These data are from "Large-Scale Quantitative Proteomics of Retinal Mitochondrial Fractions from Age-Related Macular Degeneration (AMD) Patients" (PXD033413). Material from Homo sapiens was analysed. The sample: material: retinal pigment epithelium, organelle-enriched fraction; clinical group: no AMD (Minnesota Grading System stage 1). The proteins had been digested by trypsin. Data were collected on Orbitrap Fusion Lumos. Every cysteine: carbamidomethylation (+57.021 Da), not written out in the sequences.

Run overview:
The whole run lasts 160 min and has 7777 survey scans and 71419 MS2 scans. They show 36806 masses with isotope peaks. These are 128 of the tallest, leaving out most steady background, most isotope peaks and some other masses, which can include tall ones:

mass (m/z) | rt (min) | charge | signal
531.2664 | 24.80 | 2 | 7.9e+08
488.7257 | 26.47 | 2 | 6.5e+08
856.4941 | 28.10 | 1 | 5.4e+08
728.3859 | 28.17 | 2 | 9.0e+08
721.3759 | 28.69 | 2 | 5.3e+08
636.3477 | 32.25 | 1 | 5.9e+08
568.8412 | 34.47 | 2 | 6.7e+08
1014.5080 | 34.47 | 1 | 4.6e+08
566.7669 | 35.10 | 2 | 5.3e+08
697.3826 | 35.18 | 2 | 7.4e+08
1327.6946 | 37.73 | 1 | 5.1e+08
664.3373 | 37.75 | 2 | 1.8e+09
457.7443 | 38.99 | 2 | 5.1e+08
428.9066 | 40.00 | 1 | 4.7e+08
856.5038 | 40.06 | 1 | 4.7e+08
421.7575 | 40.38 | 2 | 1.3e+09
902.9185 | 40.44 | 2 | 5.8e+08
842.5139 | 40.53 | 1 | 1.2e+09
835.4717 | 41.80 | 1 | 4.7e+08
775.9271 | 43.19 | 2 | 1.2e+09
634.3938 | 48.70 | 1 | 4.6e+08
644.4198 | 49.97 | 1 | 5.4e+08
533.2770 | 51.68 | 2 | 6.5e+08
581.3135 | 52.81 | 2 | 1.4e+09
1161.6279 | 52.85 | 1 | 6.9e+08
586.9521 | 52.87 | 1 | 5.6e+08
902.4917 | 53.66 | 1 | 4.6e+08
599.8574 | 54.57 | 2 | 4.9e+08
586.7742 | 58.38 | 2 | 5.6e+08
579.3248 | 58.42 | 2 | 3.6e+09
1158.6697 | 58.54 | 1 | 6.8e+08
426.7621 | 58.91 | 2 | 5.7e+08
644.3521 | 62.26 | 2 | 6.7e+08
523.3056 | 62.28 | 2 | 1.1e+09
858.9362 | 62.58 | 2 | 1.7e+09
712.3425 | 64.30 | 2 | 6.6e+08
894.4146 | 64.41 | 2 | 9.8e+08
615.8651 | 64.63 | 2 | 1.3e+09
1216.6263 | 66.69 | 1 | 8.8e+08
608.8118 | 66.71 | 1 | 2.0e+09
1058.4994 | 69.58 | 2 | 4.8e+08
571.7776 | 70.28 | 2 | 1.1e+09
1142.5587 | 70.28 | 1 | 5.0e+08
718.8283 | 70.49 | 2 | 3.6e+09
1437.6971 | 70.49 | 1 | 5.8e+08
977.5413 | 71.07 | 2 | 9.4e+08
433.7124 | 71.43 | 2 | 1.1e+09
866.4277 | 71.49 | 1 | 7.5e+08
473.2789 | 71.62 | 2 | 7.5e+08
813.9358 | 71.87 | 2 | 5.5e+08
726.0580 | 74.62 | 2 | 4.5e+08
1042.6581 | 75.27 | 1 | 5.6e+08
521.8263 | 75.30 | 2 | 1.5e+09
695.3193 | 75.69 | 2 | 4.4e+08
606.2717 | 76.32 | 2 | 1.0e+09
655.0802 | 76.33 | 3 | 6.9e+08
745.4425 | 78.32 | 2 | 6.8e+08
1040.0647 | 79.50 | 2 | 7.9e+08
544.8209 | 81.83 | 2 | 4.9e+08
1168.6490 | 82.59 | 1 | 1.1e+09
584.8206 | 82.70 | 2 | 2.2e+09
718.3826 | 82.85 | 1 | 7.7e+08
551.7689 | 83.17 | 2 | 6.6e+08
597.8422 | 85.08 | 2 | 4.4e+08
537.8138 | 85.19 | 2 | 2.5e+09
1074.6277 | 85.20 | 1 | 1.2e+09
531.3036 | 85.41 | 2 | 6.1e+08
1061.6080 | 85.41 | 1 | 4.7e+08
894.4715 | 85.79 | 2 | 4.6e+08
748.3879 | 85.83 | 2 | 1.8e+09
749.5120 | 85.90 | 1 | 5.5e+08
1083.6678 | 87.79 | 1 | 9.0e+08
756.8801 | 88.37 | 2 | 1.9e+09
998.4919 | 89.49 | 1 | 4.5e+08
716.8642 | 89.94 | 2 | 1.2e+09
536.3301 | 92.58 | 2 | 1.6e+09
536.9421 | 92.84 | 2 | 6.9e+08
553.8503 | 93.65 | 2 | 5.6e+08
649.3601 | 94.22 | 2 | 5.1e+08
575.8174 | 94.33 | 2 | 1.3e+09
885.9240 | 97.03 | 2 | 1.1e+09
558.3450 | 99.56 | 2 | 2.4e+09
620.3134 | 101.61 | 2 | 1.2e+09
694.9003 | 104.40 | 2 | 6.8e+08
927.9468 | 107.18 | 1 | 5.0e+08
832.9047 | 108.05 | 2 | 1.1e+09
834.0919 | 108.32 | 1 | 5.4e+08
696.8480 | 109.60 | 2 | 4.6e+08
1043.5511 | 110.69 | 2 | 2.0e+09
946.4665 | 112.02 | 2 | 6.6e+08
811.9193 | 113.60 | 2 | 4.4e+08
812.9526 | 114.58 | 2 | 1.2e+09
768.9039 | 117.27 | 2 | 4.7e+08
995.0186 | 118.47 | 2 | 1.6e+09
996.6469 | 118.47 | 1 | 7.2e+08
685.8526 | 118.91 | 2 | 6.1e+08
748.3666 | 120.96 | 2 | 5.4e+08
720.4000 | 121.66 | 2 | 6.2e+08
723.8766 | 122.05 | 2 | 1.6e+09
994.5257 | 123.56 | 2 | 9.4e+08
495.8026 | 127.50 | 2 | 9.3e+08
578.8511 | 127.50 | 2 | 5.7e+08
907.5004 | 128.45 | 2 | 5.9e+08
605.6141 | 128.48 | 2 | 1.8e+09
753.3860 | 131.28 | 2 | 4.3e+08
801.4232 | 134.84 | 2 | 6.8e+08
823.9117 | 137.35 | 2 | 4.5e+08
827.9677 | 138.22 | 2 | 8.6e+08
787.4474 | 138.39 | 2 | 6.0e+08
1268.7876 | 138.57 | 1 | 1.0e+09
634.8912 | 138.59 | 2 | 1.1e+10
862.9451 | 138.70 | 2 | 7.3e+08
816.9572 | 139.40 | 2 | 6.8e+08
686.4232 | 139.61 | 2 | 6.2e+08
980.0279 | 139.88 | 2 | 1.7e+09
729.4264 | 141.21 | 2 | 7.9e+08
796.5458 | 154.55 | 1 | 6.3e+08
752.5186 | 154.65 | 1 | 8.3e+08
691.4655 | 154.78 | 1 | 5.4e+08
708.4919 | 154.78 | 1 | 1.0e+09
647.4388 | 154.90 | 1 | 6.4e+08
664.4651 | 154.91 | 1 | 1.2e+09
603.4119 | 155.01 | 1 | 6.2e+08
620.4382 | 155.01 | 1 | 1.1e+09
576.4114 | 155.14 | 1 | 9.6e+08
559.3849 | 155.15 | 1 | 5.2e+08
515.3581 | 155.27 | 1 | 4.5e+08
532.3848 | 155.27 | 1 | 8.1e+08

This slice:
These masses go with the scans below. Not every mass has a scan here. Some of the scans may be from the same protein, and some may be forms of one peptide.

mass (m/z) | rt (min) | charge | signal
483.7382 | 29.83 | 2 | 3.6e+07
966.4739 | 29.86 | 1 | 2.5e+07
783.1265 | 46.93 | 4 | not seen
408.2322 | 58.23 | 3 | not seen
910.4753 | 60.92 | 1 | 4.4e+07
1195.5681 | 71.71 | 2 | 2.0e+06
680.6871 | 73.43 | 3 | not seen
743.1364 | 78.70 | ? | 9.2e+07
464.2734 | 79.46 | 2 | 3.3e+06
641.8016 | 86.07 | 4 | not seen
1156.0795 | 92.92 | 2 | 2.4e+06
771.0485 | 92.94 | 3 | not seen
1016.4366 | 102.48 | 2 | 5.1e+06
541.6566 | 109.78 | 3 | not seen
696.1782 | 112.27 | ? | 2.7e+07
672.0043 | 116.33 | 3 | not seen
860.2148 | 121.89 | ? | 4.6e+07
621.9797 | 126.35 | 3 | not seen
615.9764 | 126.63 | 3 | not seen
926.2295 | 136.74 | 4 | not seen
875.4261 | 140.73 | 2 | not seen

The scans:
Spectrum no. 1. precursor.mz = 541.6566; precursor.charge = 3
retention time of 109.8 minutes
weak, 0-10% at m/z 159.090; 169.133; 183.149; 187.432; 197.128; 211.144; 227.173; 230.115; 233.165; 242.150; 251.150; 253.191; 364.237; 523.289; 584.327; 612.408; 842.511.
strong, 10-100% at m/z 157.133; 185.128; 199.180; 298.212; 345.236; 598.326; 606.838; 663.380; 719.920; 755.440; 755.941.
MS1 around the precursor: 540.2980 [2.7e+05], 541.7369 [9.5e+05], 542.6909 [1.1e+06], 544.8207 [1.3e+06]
Fragment matches: 157.133 (a2); 183.149 (int. LP-CO); 185.128 (b2); 199.180 (int. LL-CO); 211.144 (int. LP); 227.173 (int. LL); 242.150 (int. LQ); 298.212 (b3); 345.236 (y2); 598.326 (y10-NH3^2); 606.838 (y10^2); 663.380 (y11^2); 719.920 (y12^2); 755.440 (y13^2); 755.941 (y13^2+i)
Potential peptides:
* IALLPLLQAETDR[Methyl]R	35%
From: NADH dehydrogenase [ubiquinone] 1 alpha subcomplex subunit 13 (NDUFA13, Q9P0J0), if the peptide is right

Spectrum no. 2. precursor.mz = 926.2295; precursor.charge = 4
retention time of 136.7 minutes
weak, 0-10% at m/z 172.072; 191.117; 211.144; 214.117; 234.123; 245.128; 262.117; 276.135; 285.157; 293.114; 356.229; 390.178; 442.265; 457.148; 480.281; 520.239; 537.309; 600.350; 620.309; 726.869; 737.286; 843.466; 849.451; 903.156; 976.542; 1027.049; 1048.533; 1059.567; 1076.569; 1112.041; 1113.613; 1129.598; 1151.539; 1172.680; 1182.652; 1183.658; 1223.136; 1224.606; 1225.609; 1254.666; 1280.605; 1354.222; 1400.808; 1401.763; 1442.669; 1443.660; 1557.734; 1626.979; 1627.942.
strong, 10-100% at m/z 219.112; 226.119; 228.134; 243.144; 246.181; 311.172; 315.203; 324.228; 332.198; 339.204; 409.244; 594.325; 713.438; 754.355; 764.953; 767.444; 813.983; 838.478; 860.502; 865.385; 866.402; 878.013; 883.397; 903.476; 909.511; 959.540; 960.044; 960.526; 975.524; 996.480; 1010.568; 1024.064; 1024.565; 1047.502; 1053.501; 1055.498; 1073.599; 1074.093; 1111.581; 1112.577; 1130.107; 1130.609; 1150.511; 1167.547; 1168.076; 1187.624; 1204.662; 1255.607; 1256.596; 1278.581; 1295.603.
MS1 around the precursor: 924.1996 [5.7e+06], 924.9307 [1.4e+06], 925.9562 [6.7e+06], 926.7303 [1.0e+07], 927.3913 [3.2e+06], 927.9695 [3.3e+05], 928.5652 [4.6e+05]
Fragment matches: 172.072 (int. NG); 211.144 (int. PL); 214.117 (int. VN); 228.134 (b2); 234.123 (int. NF-CO); 243.144 (int. NK); 245.128 (int. PF); 246.181 (y2); 262.117 (int. NF); 276.135 (int. FQ); 285.157 (int. NGI); 293.114 (int. YE); 324.228 (int. PLI); 339.204 (b3-NH3); 356.229 (b3); 390.178 (int. NFQ); 409.244 (y3); 480.281 (y4); 520.239 (int. VQYE); 594.325 (y6); 600.350 (b5); 620.309 (int. PFLFD); 713.438 (b6); 754.355 (y7); 813.983 (b14^2); 860.502 (b7); 865.385 (y8-H2O); 878.013 (b15^2); 883.397 (y8); 959.540 (b16^2); 960.044 (b16^2+i); 975.524 (b8); 996.480 (y9); 1024.064 (b17^2); 1024.565 (b17^2+i); 1053.501 (y10); 1073.599 (b18^2); 1074.093 (b18^2+i); 1076.569 (b9); 1150.511 (y11-NH3); 1167.547 (y11); 1204.662 (b10); 1278.581 (y12-NH3); 1295.603 (y12); 1442.669 (y13)
Potential peptides:
* LNKPFLFDTKPLIVQYEVNFQNGIECGGAYVK	99%
From: Calnexin (CANX, P27824)

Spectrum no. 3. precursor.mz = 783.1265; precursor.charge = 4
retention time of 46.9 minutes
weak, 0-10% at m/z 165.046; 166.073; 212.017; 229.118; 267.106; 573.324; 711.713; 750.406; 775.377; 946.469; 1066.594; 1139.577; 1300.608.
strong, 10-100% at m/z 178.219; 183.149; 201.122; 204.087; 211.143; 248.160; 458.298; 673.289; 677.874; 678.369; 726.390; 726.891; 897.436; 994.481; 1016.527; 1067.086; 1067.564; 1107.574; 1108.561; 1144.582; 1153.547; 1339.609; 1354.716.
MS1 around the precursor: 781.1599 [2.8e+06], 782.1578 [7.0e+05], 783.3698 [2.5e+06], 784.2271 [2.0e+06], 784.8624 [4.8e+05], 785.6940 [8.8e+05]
Fragment matches: nothing assigned
Potential peptides: no reliable match

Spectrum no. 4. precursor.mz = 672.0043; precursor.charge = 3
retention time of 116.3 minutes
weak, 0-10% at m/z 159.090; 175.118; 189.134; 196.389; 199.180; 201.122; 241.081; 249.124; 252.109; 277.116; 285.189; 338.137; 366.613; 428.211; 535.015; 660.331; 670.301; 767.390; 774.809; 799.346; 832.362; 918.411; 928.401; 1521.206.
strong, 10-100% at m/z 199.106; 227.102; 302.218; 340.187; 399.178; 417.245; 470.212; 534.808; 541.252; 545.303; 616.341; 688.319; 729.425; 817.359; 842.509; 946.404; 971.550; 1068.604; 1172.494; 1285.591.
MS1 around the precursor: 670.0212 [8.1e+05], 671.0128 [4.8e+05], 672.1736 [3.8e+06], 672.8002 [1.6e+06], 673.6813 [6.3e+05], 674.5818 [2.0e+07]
Fragment matches: 189.134 (y1); 199.106 (int. EP-CO); 227.102 (int. EP); 249.124 (int. FE-CO); 252.109 (b3); 277.116 (int. FE); 285.189 (y2-NH3); 302.218 (y2); 340.187 (int. PEL); 399.178 (b4); 417.245 (y3); 428.211 (int. LAQD); 470.212 (b5); 534.808 (y9^2); 541.252 (b6); 545.303 (y4); 616.341 (y5); 688.319 (b7); 729.425 (y6); 799.346 (b8-H2O); 817.359 (b8); 842.509 (y7); 918.411 (a9); 928.401 (b9-H2O); 946.404 (b9); 971.550 (y8); 1068.604 (y9); 1172.494 (b11); 1285.591 (b12)
Potential peptides:
* GGHFAAFEEPELLAQDIR[Methyl]	85%
From: Epoxide hydrolase 1 (EPHX1, P07099)

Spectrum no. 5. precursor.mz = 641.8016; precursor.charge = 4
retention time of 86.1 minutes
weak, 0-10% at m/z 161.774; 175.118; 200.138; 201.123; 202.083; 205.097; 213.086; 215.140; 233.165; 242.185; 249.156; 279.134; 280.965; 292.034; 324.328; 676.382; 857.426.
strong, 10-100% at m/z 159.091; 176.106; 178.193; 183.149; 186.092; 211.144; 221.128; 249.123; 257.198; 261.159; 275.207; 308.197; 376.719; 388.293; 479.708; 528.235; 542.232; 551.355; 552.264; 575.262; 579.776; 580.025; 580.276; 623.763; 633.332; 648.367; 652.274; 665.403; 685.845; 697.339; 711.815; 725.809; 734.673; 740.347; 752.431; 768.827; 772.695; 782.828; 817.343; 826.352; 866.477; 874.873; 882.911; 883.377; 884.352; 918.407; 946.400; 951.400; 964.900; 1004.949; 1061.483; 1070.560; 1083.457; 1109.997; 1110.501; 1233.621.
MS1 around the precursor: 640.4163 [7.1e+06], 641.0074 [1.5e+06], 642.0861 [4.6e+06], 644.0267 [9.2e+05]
Fragment matches: 221.128 (a2); 249.123 (b2); 257.198 (y2-H2O); 275.207 (y2); 308.197 (int. PPL); 376.719 (y6^2); 388.293 (y3); 551.355 (y4); 552.264 (int. PPLED); 579.776 (y19^4); 580.025 (y19^4+i); 580.276 (y19^4+2i); 648.367 (y5-NH3); 665.403 (y5); 685.845 (y11^2); 740.347 (y18^3); 752.431 (y6); 772.695 (y19^3); 866.477 (y7); 882.911 (y14^2); 1004.949 (y16^2); 1061.483 (y17^2); 1070.560 (y9); 1233.621 (y10)
Potential peptides:
* FTPPLEDSCFHYGFNSNYLKK	99%
From: Epoxide hydrolase 1 (EPHX1, P07099)

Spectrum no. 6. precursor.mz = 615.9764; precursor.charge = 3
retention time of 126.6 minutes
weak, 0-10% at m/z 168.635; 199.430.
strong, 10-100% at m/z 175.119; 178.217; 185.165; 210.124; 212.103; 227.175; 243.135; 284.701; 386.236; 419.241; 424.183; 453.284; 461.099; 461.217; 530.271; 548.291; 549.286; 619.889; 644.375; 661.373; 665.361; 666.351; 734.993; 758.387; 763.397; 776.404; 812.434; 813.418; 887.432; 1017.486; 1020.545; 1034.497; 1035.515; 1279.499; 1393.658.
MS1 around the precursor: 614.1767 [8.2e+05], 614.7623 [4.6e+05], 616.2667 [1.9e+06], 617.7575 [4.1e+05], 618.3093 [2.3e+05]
Fragment matches: 175.119 (y1); 210.124 (y3^2); 212.103 (int. PN); 243.135 (int. LE); 419.241 (y3); 424.183 (int. PNPD); 453.284 (b4); 530.271 (y4-H2O); 548.291 (y4); 661.373 (y5); 665.361 (b6); 758.387 (y6); 812.434 (b7); 887.432 (y7); 1017.486 (y8-NH3); 1034.497 (y8); 1393.658 (y11)
Potential peptides:
* KIPNPDFFED[Dehydrated]LEPFR	75%
* KIPNPDFFE[Dehydrated]DLEPFR	15%
Too few site-determining ions to place the modification firmly.
From: Calnexin (CANX, P27824)

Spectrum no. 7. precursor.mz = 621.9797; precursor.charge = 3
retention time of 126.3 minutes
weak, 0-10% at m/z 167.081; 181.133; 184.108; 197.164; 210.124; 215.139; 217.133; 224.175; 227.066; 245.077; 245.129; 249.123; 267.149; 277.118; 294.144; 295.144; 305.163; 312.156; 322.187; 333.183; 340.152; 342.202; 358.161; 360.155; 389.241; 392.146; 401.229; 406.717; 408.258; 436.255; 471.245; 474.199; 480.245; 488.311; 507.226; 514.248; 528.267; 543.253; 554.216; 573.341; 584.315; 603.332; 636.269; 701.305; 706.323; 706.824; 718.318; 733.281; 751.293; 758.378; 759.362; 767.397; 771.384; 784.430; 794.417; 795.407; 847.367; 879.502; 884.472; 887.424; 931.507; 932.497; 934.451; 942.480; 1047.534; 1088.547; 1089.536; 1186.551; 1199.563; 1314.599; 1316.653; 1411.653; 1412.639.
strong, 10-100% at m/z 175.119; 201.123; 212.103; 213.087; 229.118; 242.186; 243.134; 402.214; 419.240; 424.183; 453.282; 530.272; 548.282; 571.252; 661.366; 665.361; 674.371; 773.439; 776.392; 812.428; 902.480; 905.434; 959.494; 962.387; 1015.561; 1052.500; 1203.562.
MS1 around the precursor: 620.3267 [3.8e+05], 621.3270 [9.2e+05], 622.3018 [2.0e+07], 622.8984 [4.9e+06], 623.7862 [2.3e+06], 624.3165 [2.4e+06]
Fragment matches: 175.119 (y1); 184.108 (int. PN-CO); 210.124 (y3^2); 212.103 (int. PN); 213.087 (int. PD); 215.139 (int. LE-CO); 217.133 (int. PF-CO); 224.175 (b2-H2O); 227.066 (int. ED-H2O); 242.186 (b2); 243.134 (int. LE); 245.077 (int. ED); 245.129 (int. PF); 249.123 (int. FE-CO); 267.149 (int. FF-CO); 277.118 (int. FE); 295.144 (int. FF); 305.163 (y2-NH3); 322.187 (y2); 333.183 (b6^2); 340.152 (int. EDL-H2O); 358.161 (int. EDL); 360.155 (int. PDF); 392.146 (int. FED); 401.229 (y3-H2O); 402.214 (y3-NH3); 406.717 (b7^2); 419.240 (y3); 424.183 (int. FFE); 436.255 (b4-NH3); 453.282 (b4); 471.245 (b8-H2O^2); 474.199 (int. NPDF); 507.226 (int. PDFF); 530.272 (y4-H2O); 548.282 (y4); 571.252 (int. PNPDF); 636.269 (int. PDFFE); 661.366 (y5); 665.361 (b6); 706.323 (y11^2); 706.824 (y11^2+i); 718.318 (int. PNPDFF); 751.293 (int. PDFFED); 758.378 (y6-H2O); 759.362 (y6-NH3); 776.392 (y6); 784.430 (a7); 794.417 (b7-H2O); 795.407 (b7-NH3); 812.428 (b7); 887.424 (y7-H2O); 905.434 (y7); 931.507 (a8); 942.480 (b8-NH3); 959.494 (b8); 1052.500 (y8); 1088.547 (b9); 1186.551 (b10-NH3); 1199.563 (y9); 1203.562 (b10); 1314.599 (y10); 1316.653 (b11); 1411.653 (y11)
Potential peptides:
* KIPNPDFFEDLEPFR	99%
From: Calnexin (CANX, P27824)
Looks chimeric with: DLLEVADVLEK, 2+, precursor 622.34. Ions: 229.118 (b2); 342.202 (b3); 389.241 (y3); 488.311 (y4); 603.332 (y5); 674.371 (y6); 773.439 (y7); 902.480 (y8); 1015.561 (y9)

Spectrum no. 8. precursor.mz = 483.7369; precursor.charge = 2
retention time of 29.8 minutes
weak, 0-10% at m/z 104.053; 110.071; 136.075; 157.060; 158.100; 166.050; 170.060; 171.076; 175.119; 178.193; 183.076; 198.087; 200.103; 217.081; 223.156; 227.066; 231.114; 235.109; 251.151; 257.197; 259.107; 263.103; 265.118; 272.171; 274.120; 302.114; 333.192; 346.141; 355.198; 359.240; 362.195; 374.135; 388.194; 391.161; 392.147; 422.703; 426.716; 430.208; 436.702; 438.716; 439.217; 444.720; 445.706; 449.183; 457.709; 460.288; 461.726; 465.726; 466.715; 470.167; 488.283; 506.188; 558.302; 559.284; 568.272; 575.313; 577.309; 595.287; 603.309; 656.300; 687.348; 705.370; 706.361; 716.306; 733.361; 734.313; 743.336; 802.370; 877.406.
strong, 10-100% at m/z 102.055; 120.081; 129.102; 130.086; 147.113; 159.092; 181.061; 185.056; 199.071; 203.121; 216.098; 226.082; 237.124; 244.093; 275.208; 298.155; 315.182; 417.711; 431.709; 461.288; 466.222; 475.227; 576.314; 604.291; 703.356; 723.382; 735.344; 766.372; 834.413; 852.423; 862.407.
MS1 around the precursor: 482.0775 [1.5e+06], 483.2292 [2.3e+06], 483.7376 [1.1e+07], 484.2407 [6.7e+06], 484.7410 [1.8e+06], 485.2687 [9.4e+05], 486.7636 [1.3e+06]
Fragment matches: 102.055 (immonium E); 120.081 (immonium F); 129.102 (y1-H2O); 130.086 (y1-NH3); 147.113 (y1); 159.092 (immonium W); 216.098 (a2); 226.082 (b2-H2O); 227.066 (b2-NH3); 235.109 (int. FD-CO); 244.093 (b2); 257.197 (y2-H2O); 263.103 (int. FD); 274.120 (int. DW-CO); 275.208 (y2); 302.114 (int. DW); 315.182 (int. WK); 362.195 (y5^2); 374.135 (b3-NH3); 391.161 (b3); 392.147 (int. EFD); 417.711 (y6-H2O^2); 426.716 (y6^2); 430.208 (int. DWK); 449.183 (int. FDW); 461.288 (y3); 475.227 (parent-NH3^2); 506.188 (b4); 558.302 (y4-H2O); 559.284 (y4-NH3); 576.314 (y4); 705.370 (y5-H2O); 706.361 (y5-NH3); 723.382 (y5); 834.413 (y6-H2O); 852.423 (y6)
Potential peptides:
* NEFDWKK	99%
From: Epoxide hydrolase 1 (EPHX1, P07099)

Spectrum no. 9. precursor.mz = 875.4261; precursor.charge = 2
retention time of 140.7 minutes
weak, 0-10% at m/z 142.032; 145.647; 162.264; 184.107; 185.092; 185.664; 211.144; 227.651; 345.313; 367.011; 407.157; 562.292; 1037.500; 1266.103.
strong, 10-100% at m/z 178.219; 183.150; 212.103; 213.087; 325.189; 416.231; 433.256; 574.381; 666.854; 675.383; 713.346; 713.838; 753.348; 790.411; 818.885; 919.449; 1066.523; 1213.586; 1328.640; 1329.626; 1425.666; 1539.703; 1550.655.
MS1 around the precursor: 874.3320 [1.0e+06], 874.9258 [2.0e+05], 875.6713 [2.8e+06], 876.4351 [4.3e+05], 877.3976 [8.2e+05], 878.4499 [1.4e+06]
Fragment matches: 183.150 (a2); 184.107 (int. PN-CO); 185.092 (int. PD-CO); 211.144 (b2); 212.103 (int. PN); 213.087 (int. PD); 325.189 (b3); 416.231 (y3-NH3); 433.256 (y3); 562.292 (y4); 675.383 (y5); 713.346 (y11^2); 790.411 (y6); 818.885 (y13^2); 919.449 (y7); 1066.523 (y8); 1213.586 (y9); 1425.666 (y11); 1539.703 (y12)
Potential peptides:
* IPNPDFFEDLEPFR[Methyl]	85%
From: Calnexin (CANX, P27824)

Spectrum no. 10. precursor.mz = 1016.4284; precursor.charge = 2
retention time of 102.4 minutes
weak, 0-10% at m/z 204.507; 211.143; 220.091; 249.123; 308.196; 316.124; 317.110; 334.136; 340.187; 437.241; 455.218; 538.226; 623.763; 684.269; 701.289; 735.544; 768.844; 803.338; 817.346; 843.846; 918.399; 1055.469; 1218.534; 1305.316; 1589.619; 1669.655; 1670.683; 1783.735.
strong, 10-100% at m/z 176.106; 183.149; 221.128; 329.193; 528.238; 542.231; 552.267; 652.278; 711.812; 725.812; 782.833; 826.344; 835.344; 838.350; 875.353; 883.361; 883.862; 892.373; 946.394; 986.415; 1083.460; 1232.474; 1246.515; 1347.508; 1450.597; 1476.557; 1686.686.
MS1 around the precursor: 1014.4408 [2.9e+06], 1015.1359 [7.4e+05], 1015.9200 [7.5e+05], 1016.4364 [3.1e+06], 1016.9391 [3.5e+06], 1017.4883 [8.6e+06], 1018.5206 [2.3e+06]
Relative to scan 5, this peptide measures about 532.34 Da lighter. Shared peaks include scan 5's b2. Moved by the same mass: that scan's y6 to 220.091 (y2 here), y7 to 334.136 (y3 here), y9 to 538.226 (y5 here), y10 to 701.289 (y6 here).
Fragment matches: 183.149 (int. PL-CO); 211.143 (int. PL); 220.091 (y2); 221.128 (a2); 249.123 (b2); 308.196 (int. PPL); 316.124 (y3-H2O); 317.110 (y3-NH3); 334.136 (y3); 340.187 (int. PLE); 437.241 (int. PPLE); 538.226 (y5); 552.267 (int. PPLED); 684.269 (y6-NH3); 701.289 (y6); 838.350 (y7); 843.846 (y14^2); 883.361 (y15-H2O^2); 883.862 (y15-NH3^2); 892.373 (y15^2); 1232.474 (y10); 1347.508 (y11); 1476.557 (y12); 1589.619 (y13); 1669.655 (y14-NH3); 1686.686 (y14); 1783.735 (y15)
Potential peptides:
* FTPPLEDSCFHYGFNSN	99%
From: Epoxide hydrolase 1 (EPHX1, P07099)

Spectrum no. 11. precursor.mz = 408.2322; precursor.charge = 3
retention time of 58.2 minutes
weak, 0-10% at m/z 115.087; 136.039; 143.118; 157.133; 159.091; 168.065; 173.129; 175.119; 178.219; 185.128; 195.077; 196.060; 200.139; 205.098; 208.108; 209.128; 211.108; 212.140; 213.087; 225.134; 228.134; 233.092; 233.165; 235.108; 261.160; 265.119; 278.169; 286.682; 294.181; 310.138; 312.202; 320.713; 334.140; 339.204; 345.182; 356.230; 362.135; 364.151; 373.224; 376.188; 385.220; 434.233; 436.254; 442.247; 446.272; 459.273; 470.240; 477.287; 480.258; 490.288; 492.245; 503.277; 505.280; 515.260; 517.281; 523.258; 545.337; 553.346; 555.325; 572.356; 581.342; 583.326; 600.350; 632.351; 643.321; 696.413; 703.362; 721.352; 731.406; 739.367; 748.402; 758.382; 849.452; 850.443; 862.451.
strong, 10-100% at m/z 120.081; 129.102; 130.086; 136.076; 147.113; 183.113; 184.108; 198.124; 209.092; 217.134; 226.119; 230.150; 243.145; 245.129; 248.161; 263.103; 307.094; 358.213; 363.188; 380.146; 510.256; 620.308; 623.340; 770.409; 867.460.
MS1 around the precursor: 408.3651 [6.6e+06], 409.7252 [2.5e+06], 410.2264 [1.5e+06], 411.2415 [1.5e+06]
Against scan 2, the neutral mass is about 2479.21 Da lighter. Shared peaks include scan 2's b2, b3 and b5.
Fragment matches: 120.081 (immonium F); 129.102 (y1-H2O); 130.086 (y1-NH3); 147.113 (y1); 200.139 (a2); 211.108 (b2-NH3); 228.134 (b2); 230.150 (y2-H2O); 248.161 (y2); 339.204 (b3-NH3); 356.230 (b3); 358.213 (int. PFL); 363.188 (y3); 364.151 (int. FDT); 373.224 (int. KPF); 376.188 (int. LFD); 434.233 (y7^2); 436.254 (b4-NH3); 492.245 (y4-H2O); 505.280 (int. PFLF); 510.256 (y4); 523.258 (int. FLFD); 572.356 (a5); 583.326 (b5-NH3); 600.350 (b5); 620.308 (int. PFLFD); 623.340 (y5); 696.413 (b6-NH3); 721.352 (int. PFLFDT); 770.409 (y6); 849.452 (y7-H2O); 850.443 (y7-NH3); 867.460 (y7)
Potential peptides:
* LNKPFLFDTK	99%
From: Calnexin (CANX, P27824)

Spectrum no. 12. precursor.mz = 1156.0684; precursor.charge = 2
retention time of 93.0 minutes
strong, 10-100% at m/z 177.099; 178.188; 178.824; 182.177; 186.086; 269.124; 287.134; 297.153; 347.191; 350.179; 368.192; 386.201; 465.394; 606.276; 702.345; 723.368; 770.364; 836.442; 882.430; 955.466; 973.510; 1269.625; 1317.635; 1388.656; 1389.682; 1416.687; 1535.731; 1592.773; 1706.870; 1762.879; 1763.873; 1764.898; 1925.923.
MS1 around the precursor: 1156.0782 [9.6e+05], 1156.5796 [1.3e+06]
Fragment matches: 186.086 (b2); 269.124 (b3-H2O); 287.134 (b3); 347.191 (y3); 368.192 (b4-H2O); 386.201 (b4); 606.276 (b6); 702.345 (b7-NH3); 723.368 (y6); 836.442 (y7); 973.510 (y8); 1317.635 (y11); 1388.656 (y12); 1535.731 (y13); 1592.773 (y14); 1762.879 (y16); 1763.873 (y16+i); 1925.923 (y17)
Potential peptides:
* ANTVYGLGFASEQHLTQFAEK	99%
From: Homer protein homolog 3 (HOMER3, Q9NSC5)

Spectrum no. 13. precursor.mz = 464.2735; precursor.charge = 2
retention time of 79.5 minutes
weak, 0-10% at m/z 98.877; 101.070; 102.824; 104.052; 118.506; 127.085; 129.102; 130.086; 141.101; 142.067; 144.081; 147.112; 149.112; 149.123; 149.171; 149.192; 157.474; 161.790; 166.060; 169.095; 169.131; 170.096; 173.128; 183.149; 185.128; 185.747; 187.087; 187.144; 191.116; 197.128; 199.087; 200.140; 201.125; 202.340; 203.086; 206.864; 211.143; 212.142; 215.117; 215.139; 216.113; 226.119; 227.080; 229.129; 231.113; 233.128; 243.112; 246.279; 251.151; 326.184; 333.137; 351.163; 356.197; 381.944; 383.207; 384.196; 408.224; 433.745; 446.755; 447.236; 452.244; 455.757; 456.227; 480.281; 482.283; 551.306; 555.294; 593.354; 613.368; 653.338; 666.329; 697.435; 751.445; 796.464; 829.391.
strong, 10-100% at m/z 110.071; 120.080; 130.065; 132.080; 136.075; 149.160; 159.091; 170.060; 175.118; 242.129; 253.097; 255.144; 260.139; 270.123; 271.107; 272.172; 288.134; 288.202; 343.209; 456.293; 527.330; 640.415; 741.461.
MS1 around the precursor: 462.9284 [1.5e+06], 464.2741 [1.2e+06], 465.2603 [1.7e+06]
Fragment matches: 141.101 (int. AP-CO); 159.091 (immonium W); 169.095 (int. AP); 175.118 (y1); 185.128 (int. LA); 187.144 (int. TL-CO); 197.128 (int. TL-H2O); 215.139 (int. TL); 255.144 (y2-NH3); 260.139 (a2); 270.123 (b2-H2O); 272.172 (y2); 288.134 (b2); 326.184 (y3-NH3); 343.209 (y3); 383.207 (b3-H2O); 455.757 (parent-NH3^2); 456.293 (y4); 527.330 (y5); 640.415 (y6); 741.461 (y7)
Potential peptides:
* WTLALAPR	99%
From: Metal transporter CNNM3 (CNNM3, Q8NE01)

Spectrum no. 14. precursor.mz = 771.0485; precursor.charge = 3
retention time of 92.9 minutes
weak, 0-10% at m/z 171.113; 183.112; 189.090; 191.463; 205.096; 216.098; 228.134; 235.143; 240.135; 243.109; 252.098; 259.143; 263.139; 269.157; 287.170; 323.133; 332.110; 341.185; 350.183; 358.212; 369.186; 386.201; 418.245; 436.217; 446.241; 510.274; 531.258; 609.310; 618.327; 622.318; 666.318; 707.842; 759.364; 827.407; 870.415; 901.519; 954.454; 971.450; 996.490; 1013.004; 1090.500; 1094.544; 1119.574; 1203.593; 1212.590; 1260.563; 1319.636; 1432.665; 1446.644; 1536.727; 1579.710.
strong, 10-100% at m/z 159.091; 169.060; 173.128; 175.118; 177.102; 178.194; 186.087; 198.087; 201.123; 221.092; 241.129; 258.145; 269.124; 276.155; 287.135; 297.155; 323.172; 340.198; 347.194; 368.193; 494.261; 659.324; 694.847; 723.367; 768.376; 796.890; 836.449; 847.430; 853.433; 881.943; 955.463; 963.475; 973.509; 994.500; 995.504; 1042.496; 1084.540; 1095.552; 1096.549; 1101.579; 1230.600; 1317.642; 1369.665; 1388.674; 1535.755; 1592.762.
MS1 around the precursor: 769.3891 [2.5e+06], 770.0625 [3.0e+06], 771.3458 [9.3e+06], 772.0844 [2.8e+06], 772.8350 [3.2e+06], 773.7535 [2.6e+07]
The same neutral mass as scan 12, in a different charge state and at about the same time. Recurring here: scan 12's y3, y6, y7, y8, y11, y12, y13 and y14.
Fragment matches: 169.060 (b2-NH3); 171.113 (int. GL); 173.128 (int. TV-CO); 177.102 (int. GF-CO); 183.112 (int. TV-H2O); 186.087 (b2); 198.087 (int. NT-H2O); 201.123 (int. TV); 205.096 (int. GF); 216.098 (int. NT); 221.092 (int. YG); 228.134 (int. GLG); 235.143 (int. VY-CO); 258.145 (y2-H2O); 259.143 (a3); 263.139 (int. VY); 269.124 (b3-H2O); 276.155 (y2); 287.135 (b3); 347.194 (y3); 368.193 (b4-H2O); 386.201 (b4); 494.261 (y4); 531.258 (b5-H2O); 622.318 (y5); 659.324 (y11^2); 694.847 (y12^2); 723.367 (y6); 759.364 (b8-NH3); 768.376 (y13^2); 796.890 (y14^2); 836.449 (y7); 853.433 (y15^2); 881.943 (y16^2); 954.454 (y17-H2O^2); 963.475 (y17^2); 973.509 (y8); 994.500 (b10); 995.504 (b10+i); 1013.004 (y18^2); 1084.540 (y9-NH3); 1101.579 (y9); 1212.590 (y10-H2O); 1230.600 (y10); 1317.642 (y11); 1388.674 (y12); 1535.755 (y13); 1592.762 (y14)
Potential peptides:
* ANTVYGLGFASEQHLTQFAEK	99%
From: Homer protein homolog 3 (HOMER3, Q9NSC5)

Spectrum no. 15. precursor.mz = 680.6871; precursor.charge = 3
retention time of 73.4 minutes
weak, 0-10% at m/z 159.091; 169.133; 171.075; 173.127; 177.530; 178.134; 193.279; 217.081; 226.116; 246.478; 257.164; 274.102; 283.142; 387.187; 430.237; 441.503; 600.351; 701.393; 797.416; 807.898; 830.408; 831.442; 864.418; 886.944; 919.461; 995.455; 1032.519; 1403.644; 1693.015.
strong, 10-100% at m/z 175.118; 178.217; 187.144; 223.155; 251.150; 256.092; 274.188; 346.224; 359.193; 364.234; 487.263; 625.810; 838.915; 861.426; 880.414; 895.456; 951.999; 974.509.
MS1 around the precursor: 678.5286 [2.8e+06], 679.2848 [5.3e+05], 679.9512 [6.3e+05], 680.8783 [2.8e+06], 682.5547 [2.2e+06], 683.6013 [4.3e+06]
Fragment matches: 175.118 (y1); 217.081 (int. TD); 223.155 (a2); 251.150 (b2); 257.164 (y2-NH3); 274.188 (y2); 346.224 (b3-H2O); 364.234 (b3); 625.810 (y10^2); 830.408 (y14-NH3^2); 838.915 (y14^2); 880.414 (y7); 886.944 (y15-NH3^2); 895.456 (y15^2); 951.999 (y16^2)
Potential peptides:
* HLLPLTDRVDSFNEEVR	99%
From: Integrin beta-5 (ITGB5, P18084)

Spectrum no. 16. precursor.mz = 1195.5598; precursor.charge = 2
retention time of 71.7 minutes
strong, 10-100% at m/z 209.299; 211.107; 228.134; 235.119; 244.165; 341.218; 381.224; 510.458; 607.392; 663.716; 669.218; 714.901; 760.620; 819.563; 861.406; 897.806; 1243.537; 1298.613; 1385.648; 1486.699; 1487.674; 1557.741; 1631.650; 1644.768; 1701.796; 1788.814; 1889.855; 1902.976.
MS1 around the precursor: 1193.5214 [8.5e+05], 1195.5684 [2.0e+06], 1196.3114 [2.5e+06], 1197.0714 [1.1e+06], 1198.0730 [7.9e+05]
Fragment matches: 211.107 (b2-NH3); 228.134 (b2); 235.119 (int. HP); 244.165 (y2); 341.218 (b3); 381.224 (y3); 607.392 (y5); 1298.613 (y10); 1385.648 (y11); 1486.699 (y12); 1557.741 (y13); 1644.768 (y14); 1701.796 (y15); 1788.814 (y16); 1889.855 (y17)
Potential peptides:
* LNICTSGSATSCEECLLIHPK	99%
From: Integrin beta-5 (ITGB5, P18084)

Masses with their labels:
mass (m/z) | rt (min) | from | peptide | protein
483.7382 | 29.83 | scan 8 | NEFDWKK | EPHX1
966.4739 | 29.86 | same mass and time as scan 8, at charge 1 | NEFDWKK | EPHX1
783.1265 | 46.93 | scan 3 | not assigned | -
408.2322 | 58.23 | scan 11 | LNKPFLFDTK | CANX
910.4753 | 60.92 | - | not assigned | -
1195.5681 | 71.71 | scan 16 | LNICTSGSATSCEECLLIHPK | ITGB5
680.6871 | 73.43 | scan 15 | HLLPLTDRVDSFNEEVR | ITGB5
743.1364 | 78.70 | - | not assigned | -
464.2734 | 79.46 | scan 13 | WTLALAPR | CNNM3
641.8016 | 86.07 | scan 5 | FTPPLEDSCFHYGFNSNYLKK | EPHX1
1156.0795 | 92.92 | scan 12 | ANTVYGLGFASEQHLTQFAEK | HOMER3
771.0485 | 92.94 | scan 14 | ANTVYGLGFASEQHLTQFAEK | HOMER3
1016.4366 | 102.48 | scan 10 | FTPPLEDSCFHYGFNSN | EPHX1
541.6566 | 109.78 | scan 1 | IALLPLLQAETDR[Methyl]R (only a guess) | NDUFA13, if the peptide is right
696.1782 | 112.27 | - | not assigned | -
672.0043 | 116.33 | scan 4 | GGHFAAFEEPELLAQDIR[Methyl] | EPHX1
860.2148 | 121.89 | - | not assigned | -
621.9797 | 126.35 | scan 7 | KIPNPDFFEDLEPFR | CANX
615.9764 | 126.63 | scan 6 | KIPNPDFFED[Dehydrated]LEPFR (site uncertain) | CANX
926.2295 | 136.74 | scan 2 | LNKPFLFDTKPLIVQYEVNFQNGIECGGAYVK | CANX
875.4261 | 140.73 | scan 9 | IPNPDFFEDLEPFR[Methyl] | CANX

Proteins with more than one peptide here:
- Scans 2, 6, 7, 9 and 11: 4 peptides of Calnexin (CANX, P27824). These scans cover residues 135-166 and 401-415 of its 592 residues.
- Scans 4, 5, 8 and 10: 4 peptides of Epoxide hydrolase 1 (EPHX1, P07099). These scans cover residues 72-92, 99-105 and 429-446 of its 455 residues.
- Scans 15 and 16: 2 peptides of Integrin beta-5 (ITGB5, P18084). These scans cover residues 25-45 and 219-235 of its 799 residues.